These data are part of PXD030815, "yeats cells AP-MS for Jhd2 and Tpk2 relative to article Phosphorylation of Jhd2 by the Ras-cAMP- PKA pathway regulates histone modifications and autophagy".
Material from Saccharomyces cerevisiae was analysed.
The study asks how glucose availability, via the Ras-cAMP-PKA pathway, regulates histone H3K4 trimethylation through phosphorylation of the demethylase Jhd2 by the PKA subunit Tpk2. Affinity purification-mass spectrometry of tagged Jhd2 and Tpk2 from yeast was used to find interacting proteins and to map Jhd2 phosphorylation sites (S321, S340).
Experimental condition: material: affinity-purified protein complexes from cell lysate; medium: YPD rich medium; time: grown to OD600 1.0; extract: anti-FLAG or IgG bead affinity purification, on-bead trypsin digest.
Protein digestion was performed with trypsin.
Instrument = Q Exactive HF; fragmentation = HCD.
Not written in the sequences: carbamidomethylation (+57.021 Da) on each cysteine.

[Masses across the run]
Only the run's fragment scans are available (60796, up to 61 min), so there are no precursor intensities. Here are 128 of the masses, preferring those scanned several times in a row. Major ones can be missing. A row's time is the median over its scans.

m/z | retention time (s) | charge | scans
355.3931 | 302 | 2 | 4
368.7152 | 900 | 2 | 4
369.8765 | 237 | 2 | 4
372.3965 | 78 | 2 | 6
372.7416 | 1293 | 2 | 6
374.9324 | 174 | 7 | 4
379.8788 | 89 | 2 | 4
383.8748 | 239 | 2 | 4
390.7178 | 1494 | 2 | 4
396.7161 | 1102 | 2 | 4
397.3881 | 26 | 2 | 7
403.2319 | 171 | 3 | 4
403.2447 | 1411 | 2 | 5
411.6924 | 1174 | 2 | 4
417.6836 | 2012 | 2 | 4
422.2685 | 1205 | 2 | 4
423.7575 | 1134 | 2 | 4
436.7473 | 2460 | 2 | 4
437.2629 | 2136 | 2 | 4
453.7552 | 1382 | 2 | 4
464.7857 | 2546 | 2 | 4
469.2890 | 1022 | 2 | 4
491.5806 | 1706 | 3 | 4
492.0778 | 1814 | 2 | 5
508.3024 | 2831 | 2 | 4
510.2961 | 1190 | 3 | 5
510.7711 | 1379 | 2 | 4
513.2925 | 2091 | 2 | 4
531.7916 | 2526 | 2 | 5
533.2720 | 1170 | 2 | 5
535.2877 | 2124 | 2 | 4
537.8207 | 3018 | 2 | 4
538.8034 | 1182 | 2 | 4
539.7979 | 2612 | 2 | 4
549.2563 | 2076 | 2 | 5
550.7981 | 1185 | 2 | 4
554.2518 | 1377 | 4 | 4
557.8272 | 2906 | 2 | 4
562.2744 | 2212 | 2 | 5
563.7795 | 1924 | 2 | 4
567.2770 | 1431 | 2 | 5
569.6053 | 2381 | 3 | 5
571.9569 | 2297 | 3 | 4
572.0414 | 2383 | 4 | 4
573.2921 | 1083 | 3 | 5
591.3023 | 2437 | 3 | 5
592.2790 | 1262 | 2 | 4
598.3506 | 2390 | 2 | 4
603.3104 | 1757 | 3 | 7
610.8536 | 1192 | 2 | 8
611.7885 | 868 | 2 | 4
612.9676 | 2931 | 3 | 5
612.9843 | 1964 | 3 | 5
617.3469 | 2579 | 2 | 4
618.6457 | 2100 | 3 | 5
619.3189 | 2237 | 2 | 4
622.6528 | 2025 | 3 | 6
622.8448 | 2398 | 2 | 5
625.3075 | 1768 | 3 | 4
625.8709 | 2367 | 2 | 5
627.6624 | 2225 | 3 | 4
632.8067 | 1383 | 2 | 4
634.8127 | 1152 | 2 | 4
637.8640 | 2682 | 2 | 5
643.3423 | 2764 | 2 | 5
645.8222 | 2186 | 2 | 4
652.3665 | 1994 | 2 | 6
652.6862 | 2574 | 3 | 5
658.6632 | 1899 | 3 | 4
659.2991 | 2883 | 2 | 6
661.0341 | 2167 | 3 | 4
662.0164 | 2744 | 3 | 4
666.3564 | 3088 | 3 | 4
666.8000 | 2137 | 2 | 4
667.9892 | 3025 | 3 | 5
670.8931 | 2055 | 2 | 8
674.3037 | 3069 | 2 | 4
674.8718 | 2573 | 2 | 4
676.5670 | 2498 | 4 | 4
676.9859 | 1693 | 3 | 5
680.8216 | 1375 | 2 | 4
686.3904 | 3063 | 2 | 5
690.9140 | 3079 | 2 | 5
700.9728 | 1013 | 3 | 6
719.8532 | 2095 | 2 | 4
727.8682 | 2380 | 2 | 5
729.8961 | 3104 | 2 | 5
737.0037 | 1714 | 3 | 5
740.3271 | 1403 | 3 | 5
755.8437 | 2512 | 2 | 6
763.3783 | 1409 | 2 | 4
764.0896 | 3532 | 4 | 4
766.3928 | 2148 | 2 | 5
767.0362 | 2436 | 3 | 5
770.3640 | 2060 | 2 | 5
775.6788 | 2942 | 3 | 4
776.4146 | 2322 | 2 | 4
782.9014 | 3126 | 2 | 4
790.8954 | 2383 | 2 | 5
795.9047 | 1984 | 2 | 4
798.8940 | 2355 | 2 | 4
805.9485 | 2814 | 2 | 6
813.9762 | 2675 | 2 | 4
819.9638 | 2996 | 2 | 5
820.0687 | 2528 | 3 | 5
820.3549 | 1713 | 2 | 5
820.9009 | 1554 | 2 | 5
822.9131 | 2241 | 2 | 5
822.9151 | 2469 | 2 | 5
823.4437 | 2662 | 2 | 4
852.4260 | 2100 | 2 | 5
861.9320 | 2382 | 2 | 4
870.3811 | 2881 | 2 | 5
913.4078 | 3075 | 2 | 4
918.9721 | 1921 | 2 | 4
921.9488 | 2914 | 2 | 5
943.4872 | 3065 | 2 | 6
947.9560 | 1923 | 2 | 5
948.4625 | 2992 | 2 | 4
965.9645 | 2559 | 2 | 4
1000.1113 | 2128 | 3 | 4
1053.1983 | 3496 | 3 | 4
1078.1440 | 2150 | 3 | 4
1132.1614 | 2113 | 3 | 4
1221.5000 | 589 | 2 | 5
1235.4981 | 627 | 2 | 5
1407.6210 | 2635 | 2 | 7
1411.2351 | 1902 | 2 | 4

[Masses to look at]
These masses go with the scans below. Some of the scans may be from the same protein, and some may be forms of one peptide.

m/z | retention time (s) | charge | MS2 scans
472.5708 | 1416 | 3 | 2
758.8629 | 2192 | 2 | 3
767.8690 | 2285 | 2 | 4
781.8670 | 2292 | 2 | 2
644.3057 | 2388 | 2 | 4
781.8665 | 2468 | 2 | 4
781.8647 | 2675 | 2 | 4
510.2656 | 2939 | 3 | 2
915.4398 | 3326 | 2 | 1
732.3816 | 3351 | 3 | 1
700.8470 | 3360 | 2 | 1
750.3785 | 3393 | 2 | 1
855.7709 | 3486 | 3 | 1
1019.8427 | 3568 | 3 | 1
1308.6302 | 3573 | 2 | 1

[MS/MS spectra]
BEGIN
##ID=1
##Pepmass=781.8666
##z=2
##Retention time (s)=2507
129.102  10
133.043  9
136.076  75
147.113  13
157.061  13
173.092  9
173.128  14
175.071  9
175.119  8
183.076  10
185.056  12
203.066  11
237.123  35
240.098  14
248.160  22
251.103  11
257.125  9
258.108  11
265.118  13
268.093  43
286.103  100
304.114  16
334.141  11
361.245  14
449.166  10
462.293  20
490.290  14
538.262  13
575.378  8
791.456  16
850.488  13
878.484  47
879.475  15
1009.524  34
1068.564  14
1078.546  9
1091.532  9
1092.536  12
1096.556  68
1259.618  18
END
Ion assignments: b3-H2O (286.103), immonium Y (136.076), y10 (1096.556), y8 (878.484), int. TY-CO (237.123), y9 (1009.524), y2 (248.160), y4 (462.293), y11 (1259.618), b3 (304.114), y7 (791.456), y3 (361.245), y1 (147.113), int. TY (265.118), b2-H2O (185.056), int. YS (251.103), b2 (203.066), y1-H2O (129.102), b4-H2O (449.166), a2 (175.071), y10-H2O (1078.546), y5 (575.378)
Peptide call: DSTYSMSS[+27.9949]TLTLTK 55% or DSTYSMSST[+27.9949]LTLTK 30%
Positional isomers that this scan does not fully resolve.

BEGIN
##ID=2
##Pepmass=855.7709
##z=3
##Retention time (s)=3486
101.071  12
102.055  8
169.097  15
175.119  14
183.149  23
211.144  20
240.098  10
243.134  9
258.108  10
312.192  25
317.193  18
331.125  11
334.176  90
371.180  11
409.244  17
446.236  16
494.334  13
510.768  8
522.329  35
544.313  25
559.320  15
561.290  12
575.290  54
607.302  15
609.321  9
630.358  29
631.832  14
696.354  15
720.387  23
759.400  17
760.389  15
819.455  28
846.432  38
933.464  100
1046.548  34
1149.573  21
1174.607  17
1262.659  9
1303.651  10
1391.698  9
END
Ion assignments: y9 (933.464), b10^2 (575.290), y8 (846.432), y10 (1046.548), y6 (630.358), b7 (819.455), a2 (183.149), b6 (720.387), b10 (1149.573), b2 (211.144), y3 (317.193), y11 (1174.607), y7 (759.400), y4 (446.236), b13^2 (760.389), y5 (559.320), b12^2 (696.354), b5 (607.302), y1 (175.119), b11^2 (631.832), immonium Q (101.071), int. SNE (331.125), y12 (1303.651), int. EQ (258.108), int. EQ-H2O (240.098), b11 (1262.659), b12 (1391.698), int. EL (243.134), b9^2 (510.768), immonium E (102.055)
Peptide call: PLCVHLVSNELEQLSSEALEAAR 99%
Source protein: Large ribosomal subunit protein uL16 (RPL10, P41805)

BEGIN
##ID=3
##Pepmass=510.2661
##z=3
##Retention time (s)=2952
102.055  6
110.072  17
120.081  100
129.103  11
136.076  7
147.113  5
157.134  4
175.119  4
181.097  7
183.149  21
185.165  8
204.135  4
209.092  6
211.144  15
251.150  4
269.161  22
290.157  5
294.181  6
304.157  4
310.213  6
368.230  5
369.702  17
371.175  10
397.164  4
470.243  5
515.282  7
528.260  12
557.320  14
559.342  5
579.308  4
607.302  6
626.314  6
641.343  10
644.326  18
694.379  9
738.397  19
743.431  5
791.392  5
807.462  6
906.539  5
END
Ion assignments: immonium F (120.081), y2 (269.161), int. PL-CO (183.149), y6 (738.397), b6 (644.326), y6^2 (369.702), immonium H (110.072), int. PL (211.144), y4 (528.260), int. PLC (371.175), y5 (641.343), b5 (515.282), immonium E (102.055), int. PLCVH (607.302), b6-H2O (626.314), b7 (791.392), int. PLCV (470.243), y3 (368.230), y2-H2O (251.150), int. CVH (397.164)
Peptide call: KATVDEFPLCVHL 99%
Source protein: Large ribosomal subunit protein uL16 (RPL10, P41805)

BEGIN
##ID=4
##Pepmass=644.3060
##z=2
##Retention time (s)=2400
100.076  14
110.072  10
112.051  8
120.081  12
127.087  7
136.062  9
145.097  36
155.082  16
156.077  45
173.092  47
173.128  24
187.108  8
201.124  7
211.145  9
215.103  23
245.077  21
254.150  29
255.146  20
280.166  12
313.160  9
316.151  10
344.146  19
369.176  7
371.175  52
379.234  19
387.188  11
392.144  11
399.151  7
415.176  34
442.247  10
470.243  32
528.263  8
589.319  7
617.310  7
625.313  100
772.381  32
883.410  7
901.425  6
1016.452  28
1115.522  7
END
Ion assignments: y5 (625.313), int. PLC (371.175), b2 (173.092), y1 (156.077), a2 (145.097), y3 (415.176), int. PLCV (470.243), y6 (772.381), b3-H2O (254.150), y8 (1016.452), int. TV-CO (173.128), int. VD (215.103), int. DE (245.077), y2 (255.146), int. VDE (344.146), b2-H2O (155.082), immonium F (120.081), b4 (387.188), int. DEF (392.144), immonium H (110.072), int. TVD (316.151), int. PL (211.145), y5^2 (313.160), y4 (528.263), int. VD-CO (187.108), int. TV (201.124), y7-H2O (883.410), y9 (1115.522), b4-H2O (369.176), y7 (901.425)
Peptide call: ATVDEFPLCVH 99%
Source protein: Large ribosomal subunit protein uL16 (RPL10, P41805)

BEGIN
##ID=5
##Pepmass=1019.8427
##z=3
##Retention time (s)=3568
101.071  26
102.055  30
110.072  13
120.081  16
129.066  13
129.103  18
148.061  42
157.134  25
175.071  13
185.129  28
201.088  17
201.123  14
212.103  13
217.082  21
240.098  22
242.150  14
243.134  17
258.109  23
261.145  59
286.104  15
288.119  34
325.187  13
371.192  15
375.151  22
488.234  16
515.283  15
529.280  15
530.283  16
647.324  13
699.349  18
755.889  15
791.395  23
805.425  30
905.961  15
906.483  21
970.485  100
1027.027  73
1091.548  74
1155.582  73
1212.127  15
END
Ion assignments: b17^2 (970.485), b19^2 (1091.548), b18^2 (1027.027), b20^2 (1155.582), y2 (261.145), y1 (148.061), int. SEA (288.119), b14^2 (805.425), immonium E (102.055), int. AL (185.129), immonium Q (101.071), int. AL-CO (157.134), int. EQ (258.109), b7 (791.395), int. EQ-H2O (240.098), int. SSEA (375.151), int. SE (217.082), b12^2 (699.349), int. EA (201.088), y2-H2O (243.134), immonium F (120.081), b13^2 (755.889), b16^2 (905.961), b5 (515.283), b21^2 (1212.127), int. LEQ (371.192), int. TV (201.123), int. QL (242.150), immonium H (110.072), int. SS (175.071)
Peptide call: KATVDEFPLCVHLVSNELEQLSSEALE 99%
Source protein: Large ribosomal subunit protein uL16 (RPL10, P41805)

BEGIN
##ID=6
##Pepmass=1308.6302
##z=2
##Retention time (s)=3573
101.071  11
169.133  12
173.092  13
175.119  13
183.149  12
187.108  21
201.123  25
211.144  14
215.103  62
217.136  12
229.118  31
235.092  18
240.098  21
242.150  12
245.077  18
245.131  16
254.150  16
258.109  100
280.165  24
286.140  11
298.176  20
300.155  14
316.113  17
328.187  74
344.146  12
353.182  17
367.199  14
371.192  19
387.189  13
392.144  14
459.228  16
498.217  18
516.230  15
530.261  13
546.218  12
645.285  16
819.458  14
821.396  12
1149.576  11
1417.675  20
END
Ion assignments: b5-H2O (498.217), y2 (235.092), b6-H2O (645.285), b3-H2O (254.150), b5 (516.230), b2 (173.092), b4 (387.189), immonium Q (101.071)
Peptide call: ATVDEFPLCVHLVSNELEQLSSE 60%
Source protein: Large ribosomal subunit protein uL16 (RPL10, P41805), if the peptide is right

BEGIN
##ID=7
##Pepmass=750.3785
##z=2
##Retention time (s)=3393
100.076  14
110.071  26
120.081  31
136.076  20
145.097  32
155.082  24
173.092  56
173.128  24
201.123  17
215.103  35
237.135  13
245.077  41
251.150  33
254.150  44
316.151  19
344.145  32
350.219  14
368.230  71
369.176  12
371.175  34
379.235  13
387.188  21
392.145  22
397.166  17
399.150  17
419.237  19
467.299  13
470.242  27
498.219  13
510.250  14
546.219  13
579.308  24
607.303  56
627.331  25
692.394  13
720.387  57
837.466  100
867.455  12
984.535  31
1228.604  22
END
Relative to scan 4, the neutral mass is about 212.14 Da heavier. Shared peaks include that scan's b2 and b4. Moved by the same mass, divided by the ion's charge: scan 4's y1 to 368.230 (y3 here), y2 to 467.299 (y4 here), y3 to 627.331 (y5 here), y5 to 837.466 (y7 here), y5^2 to 419.237 (y7^2 here).
Ion assignments: y7 (837.466), y3 (368.230), int. PLCVHL (720.387), b2 (173.092), int. PLCVH (607.303), b3-H2O (254.150), int. DE (245.077), int. VD (215.103), int. PLC (371.175), int. HL (251.150), a2 (145.097), int. VDE (344.145), y8 (984.535), immonium F (120.081), int. PLCV (470.242), immonium H (110.071), y5 (627.331), int. TV-CO (173.128), b2-H2O (155.082), int. DEF (392.145), y10 (1228.604), b4 (387.188), int. TVD (316.151), y7^2 (419.237), int. TV (201.123), int. CVH (397.166), int. LCVH (510.250), y1-H2O (100.076), y3-H2O (350.219), int. VH (237.135), b5-H2O (498.219), y4 (467.299), b4-H2O (369.176)
Peptide call: ATVDEFPLCVHLV 99%
Source protein: Large ribosomal subunit protein uL16 (RPL10, P41805)

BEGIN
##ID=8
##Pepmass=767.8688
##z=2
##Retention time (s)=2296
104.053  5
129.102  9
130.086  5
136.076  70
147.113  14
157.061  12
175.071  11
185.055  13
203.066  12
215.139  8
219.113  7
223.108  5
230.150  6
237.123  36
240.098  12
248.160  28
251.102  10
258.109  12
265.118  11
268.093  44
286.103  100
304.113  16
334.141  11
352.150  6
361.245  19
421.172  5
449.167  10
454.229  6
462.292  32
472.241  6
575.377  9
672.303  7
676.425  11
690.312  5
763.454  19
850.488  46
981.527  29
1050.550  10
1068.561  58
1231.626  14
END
Ion assignments: b3-H2O (286.103), immonium Y (136.076), y10 (1068.561), y8 (850.488), int. TY-CO (237.123), y4 (462.292), y9 (981.527), y2 (248.160), y7 (763.454), y3 (361.245), b3 (304.113), y11 (1231.626), y1 (147.113), b2-H2O (185.055), b2 (203.066), y6 (676.425), int. STY-H2O (334.141), a2 (175.071), int. TY (265.118), b4-H2O (449.167), int. YS (251.102), y10-H2O (1050.550), y5 (575.377), y1-H2O (129.102), int. TL (215.139), int. STY (352.150), y2-H2O (230.150), y1-NH3 (130.086), immonium M (104.053), int. YS-CO (223.108)
Peptide call: DSTYSMSSTLTLTK 99%

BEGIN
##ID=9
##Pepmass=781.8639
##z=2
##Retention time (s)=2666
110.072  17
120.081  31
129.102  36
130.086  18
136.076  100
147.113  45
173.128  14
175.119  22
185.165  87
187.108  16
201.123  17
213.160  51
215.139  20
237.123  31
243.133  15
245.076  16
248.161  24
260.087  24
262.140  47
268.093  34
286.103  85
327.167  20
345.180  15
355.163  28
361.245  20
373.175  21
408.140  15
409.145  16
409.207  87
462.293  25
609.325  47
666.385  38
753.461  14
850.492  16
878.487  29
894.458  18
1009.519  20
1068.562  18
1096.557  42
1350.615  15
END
Ion assignments: immonium Y (136.076), b3-H2O (286.103), y1 (147.113), y10 (1096.557), y1-H2O (129.102), y8 (878.487), y4 (462.293), y2 (248.161), y9 (1009.519), y3 (361.245), y1-NH3 (130.086)
Peptide call: DSTYSMS[+27.9949]STLTLTK 35% or DSTYSMSS[+27.9949]TLTLTK 35% or DSTYSMSST[+27.9949]LTLTK 15%
Positional isomers that this scan does not fully resolve.

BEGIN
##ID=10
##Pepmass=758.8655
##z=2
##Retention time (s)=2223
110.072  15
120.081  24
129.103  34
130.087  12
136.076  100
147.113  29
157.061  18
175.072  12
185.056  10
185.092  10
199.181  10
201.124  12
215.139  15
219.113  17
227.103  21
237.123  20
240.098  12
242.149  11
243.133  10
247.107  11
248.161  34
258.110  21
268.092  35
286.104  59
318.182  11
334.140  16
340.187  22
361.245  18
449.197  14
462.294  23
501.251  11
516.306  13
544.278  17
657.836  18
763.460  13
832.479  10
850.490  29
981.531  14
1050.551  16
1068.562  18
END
Ion assignments: immonium Y (136.076), b3 (286.104), b3-H2O (268.092), y1-H2O (129.103), y2 (248.161), y8 (850.490), y1 (147.113), y4 (462.294), a3 (258.110), y10 (1068.562), y12-H2O^2 (657.836), y3 (361.245), a2 (157.061), y10-H2O (1050.551), int. TL (215.139), y9 (981.531), y7 (763.460), int. SS (175.072), y1-NH3 (130.087), y8-H2O (832.479), b2 (185.056)
Peptide call: D[-18.0106]STYSMSSTLTLTK 40% or DS[-18.0106]TYSMSSTLTLTK 30% or DST[-18.0106]YSMSSTLTLTK 15%
Positional isomers that this scan does not fully resolve.

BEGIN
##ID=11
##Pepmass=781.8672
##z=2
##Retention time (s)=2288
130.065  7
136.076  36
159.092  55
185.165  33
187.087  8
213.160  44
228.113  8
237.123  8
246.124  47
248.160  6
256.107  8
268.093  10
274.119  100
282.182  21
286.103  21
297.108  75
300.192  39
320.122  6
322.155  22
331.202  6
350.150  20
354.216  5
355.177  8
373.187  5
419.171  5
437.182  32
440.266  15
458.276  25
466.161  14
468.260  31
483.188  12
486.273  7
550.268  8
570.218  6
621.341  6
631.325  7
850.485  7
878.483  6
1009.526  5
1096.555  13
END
Ion assignments: immonium Y (136.076), b3-H2O (286.103), y10 (1096.555), y8 (878.483), y2 (248.160), y9 (1009.526)
Peptide call: DSTYSMS[+27.9949]STLTLTK 15% or DSTYSMSS[+27.9949]TLTLTK 10% or DSTYSMSST[+27.9949]LTLTK 5% or DSTYSMSSTLT[+27.9949]LTK 5%
Positional isomers that this scan does not fully resolve.

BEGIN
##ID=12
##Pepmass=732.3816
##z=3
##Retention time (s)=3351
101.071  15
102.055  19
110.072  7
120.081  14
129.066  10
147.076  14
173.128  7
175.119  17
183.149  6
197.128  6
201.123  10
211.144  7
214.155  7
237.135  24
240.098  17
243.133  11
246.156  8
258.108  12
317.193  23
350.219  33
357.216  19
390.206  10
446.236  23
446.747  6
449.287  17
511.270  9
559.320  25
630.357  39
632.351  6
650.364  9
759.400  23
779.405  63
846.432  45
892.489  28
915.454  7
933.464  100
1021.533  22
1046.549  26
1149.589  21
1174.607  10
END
Compared with scan 2, the neutral mass is about 370.17 Da lighter. The peaks in common include that scan's y4, y5, y6, y7, y8, y9, y10 and y11. Shifted by that mass, divided by the ion's charge: that scan's b5 to 237.135 (b2 here), b6 to 350.219 (b3 here), b7 to 449.287 (b4 here), b10 to 779.405 (b7 here), b10^2 to 390.206 (b7^2 here).
Ion assignments: y9 (933.464), b7 (779.405), y8 (846.432), y6 (630.357), b3 (350.219), b8 (892.489), y10 (1046.549), y5 (559.320), b2 (237.135), y3 (317.193), y7 (759.400), y4 (446.236), b9 (1021.533), b10 (1149.589), immonium E (102.055), y1 (175.119), int. EQ-H2O (240.098), b4 (449.287), immonium Q (101.071), int. EQ (258.108), int. EL (243.133), y11 (1174.607), b7^2 (390.206), int. LS (201.123), b6 (650.364), b9^2 (511.270), y2 (246.156), y9-H2O (915.454), immonium H (110.072), int. LS-CO (173.128), b6-H2O (632.351), b8^2 (446.747)
Peptide call: VHLVSNELEQLSSEALEAAR 99%
Source protein: Large ribosomal subunit protein uL16 (RPL10, P41805)

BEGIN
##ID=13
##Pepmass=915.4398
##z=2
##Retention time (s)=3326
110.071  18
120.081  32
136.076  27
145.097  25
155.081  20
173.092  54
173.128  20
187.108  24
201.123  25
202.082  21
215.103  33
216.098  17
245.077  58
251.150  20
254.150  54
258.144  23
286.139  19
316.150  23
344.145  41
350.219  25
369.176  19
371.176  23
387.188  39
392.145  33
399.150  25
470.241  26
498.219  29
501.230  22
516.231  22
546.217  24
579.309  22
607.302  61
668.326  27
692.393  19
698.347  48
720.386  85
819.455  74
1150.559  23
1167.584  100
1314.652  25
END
Compared with scan 7, the neutral mass is about 330.12 Da heavier. Shared peaks include scan 7's b2 and b4. Moved by the same mass: scan 7's y3 to 698.347 (y6 here), y7 to 1167.584 (y10 here), y8 to 1314.652 (y11 here).
Ion assignments: y10 (1167.584), int. PLCVHL (720.386), int. PLCVH (607.302), y2-NH3 (245.077), b2 (173.092), b3-H2O (254.150), y6 (698.347), int. VDE (344.145), b4 (387.188), int. VD (215.103), int. DEF (392.145), immonium F (120.081), b5-H2O (498.219), int. PLCV (470.241), int. TV (201.123), y11 (1314.652), int. VHL (350.219), a2 (145.097), int. VS (187.108), int. PLC (371.176), int. TVD (316.150), y10-NH3 (1150.559), b5 (516.231), int. SN (202.082), int. TV-CO (173.128), int. HL (251.150), b2-H2O (155.081), b4-H2O (369.176), immonium H (110.071)
Peptide call: ATVDEFPLCVHLVSNE 90%
Source protein: Large ribosomal subunit protein uL16 (RPL10, P41805)

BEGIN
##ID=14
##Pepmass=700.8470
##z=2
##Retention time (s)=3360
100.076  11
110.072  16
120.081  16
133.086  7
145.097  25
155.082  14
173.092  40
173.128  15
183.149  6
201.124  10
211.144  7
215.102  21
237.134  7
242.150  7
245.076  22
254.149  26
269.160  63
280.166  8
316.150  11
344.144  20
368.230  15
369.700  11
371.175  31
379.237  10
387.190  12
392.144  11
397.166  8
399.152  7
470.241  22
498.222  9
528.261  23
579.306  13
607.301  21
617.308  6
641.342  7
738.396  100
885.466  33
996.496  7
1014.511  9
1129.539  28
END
Compared with scan 7, the neutral mass is about 99.06 Da lighter. The peaks in common include that scan's b2 and b4. Moved by the same mass, divided by the ion's charge: scan 7's y3 to 269.160 (y2 here), y4 to 368.230 (y3 here), y5 to 528.261 (y4 here), y7 to 738.396 (y6 here), y7^2 to 369.700 (y6^2 here).
Ion assignments: y6 (738.396), y2 (269.160), b2 (173.092), y7 (885.466), int. PLC (371.175), y9 (1129.539), b3-H2O (254.149), a2 (145.097), y4 (528.261), int. PLCV (470.241), int. DE (245.076), int. PLCVH (607.301), int. VD (215.102), int. VDE (344.144), immonium H (110.072), immonium F (120.081), int. TV-CO (173.128), y3 (368.230), b2-H2O (155.082), b4 (387.190), int. DEF (392.144), int. TVD (316.150), y6^2 (369.700), int. TV (201.124), y8 (1014.511), b5-H2O (498.222), int. CVH (397.166), y5 (641.342), int. VH (237.134), int. PL (211.144), y8-H2O (996.496), int. PL-CO (183.149)
Peptide call: ATVDEFPLCVHL 99%
Source protein: Large ribosomal subunit protein uL16 (RPL10, P41805)

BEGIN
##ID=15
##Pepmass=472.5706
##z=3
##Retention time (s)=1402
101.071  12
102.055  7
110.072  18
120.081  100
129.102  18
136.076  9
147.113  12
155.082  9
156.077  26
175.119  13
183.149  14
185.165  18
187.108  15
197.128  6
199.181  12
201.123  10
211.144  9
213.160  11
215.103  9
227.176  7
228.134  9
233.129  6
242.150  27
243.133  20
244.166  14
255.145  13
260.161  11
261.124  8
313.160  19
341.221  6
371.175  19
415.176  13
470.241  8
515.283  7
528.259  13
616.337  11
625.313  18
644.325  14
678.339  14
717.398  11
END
Against scan 3, the neutral mass is about 113.09 Da lighter. The peaks in common include that scan's b5 and b6. Shifted by that mass: scan 3's y2 to 156.077 (y1 here), y3 to 255.145 (y2 here), y4 to 415.176 (y3 here), y5 to 528.259 (y4 here), y6 to 625.313 (y5 here).
Ion assignments: immonium F (120.081), y1 (156.077), int. PLC (371.175), y5^2 (313.160), y5 (625.313), immonium H (110.072), int. VD-CO (187.108), b6 (644.325), int. PL-CO (183.149), y4 (528.259), y2 (255.145), y3 (415.176), int. TV (201.123), int. PL (211.144), int. VD (215.103), int. PLCV (470.241), b5 (515.283), immonium E (102.055)
Peptide call: KATVDEFPLCVH 99%
Source protein: Large ribosomal subunit protein uL16 (RPL10, P41805)

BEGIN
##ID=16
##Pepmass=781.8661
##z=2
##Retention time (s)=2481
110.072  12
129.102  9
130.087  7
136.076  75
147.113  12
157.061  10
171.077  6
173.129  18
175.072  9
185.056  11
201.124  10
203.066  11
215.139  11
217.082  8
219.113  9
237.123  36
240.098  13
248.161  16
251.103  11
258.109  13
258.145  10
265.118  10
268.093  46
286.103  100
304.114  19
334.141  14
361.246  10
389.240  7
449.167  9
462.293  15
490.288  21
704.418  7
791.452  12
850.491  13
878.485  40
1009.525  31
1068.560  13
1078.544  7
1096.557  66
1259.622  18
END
Ion assignments: b3-H2O (286.103), immonium Y (136.076), y10 (1096.557), y8 (878.485), int. TY-CO (237.123), y9 (1009.525), b3 (304.114), y11 (1259.622), y2 (248.161), y4 (462.293), y7 (791.452), y1 (147.113), int. YS (251.103), int. LT (215.139), b2-H2O (185.056), b2 (203.066), y3 (361.246), int. TY (265.118), a2 (175.072), y1-H2O (129.102), b4-H2O (449.167), int. ST[+27.9949] (217.082), y10-H2O (1078.544), y6 (704.418), y1-NH3 (130.087)
Peptide call: DSTYSMSST[+27.9949]LTLTK 35% or DSTYSMSSTLT[+27.9949]LTK 35% or DSTYSMSSTLTLT[+27.9949]K 5% or DSTYSMSS[+27.9949]TLTLTK 5%
Positional isomers that this scan does not fully resolve.

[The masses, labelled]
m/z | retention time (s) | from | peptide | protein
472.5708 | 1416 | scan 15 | KATVDEFPLCVH | RPL10
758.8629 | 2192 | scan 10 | D[-18.0106]STYSMSSTLTLTK (site uncertain) | -
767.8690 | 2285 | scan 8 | DSTYSMSSTLTLTK | -
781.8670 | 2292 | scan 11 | DSTYSMS[+27.9949]STLTLTK (only a guess) | -
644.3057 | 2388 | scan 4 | ATVDEFPLCVH | RPL10
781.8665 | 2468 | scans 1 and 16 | DSTYSMSS[+27.9949]TLTLTK (site uncertain) | -
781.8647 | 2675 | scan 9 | DSTYSMS[+27.9949]STLTLTK (site uncertain) | -
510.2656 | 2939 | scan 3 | KATVDEFPLCVHL | RPL10
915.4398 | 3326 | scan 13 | ATVDEFPLCVHLVSNE | RPL10
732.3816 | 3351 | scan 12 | VHLVSNELEQLSSEALEAAR | RPL10
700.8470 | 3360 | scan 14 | ATVDEFPLCVHL | RPL10
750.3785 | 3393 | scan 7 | ATVDEFPLCVHLV | RPL10
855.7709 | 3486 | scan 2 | PLCVHLVSNELEQLSSEALEAAR | RPL10
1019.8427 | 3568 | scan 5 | KATVDEFPLCVHLVSNELEQLSSEALE | RPL10
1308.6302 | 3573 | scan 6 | ATVDEFPLCVHLVSNELEQLSSE (uncertain) | RPL10, if the peptide is right

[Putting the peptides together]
- Scans 2, 3, 4, 5, 7, 12, 13, 14 and 15: 9 peptides of Large ribosomal subunit protein uL16 (RPL10, P41805). These scans cover residues 40-69 of its 221 residues. Scan 6 may belong here too.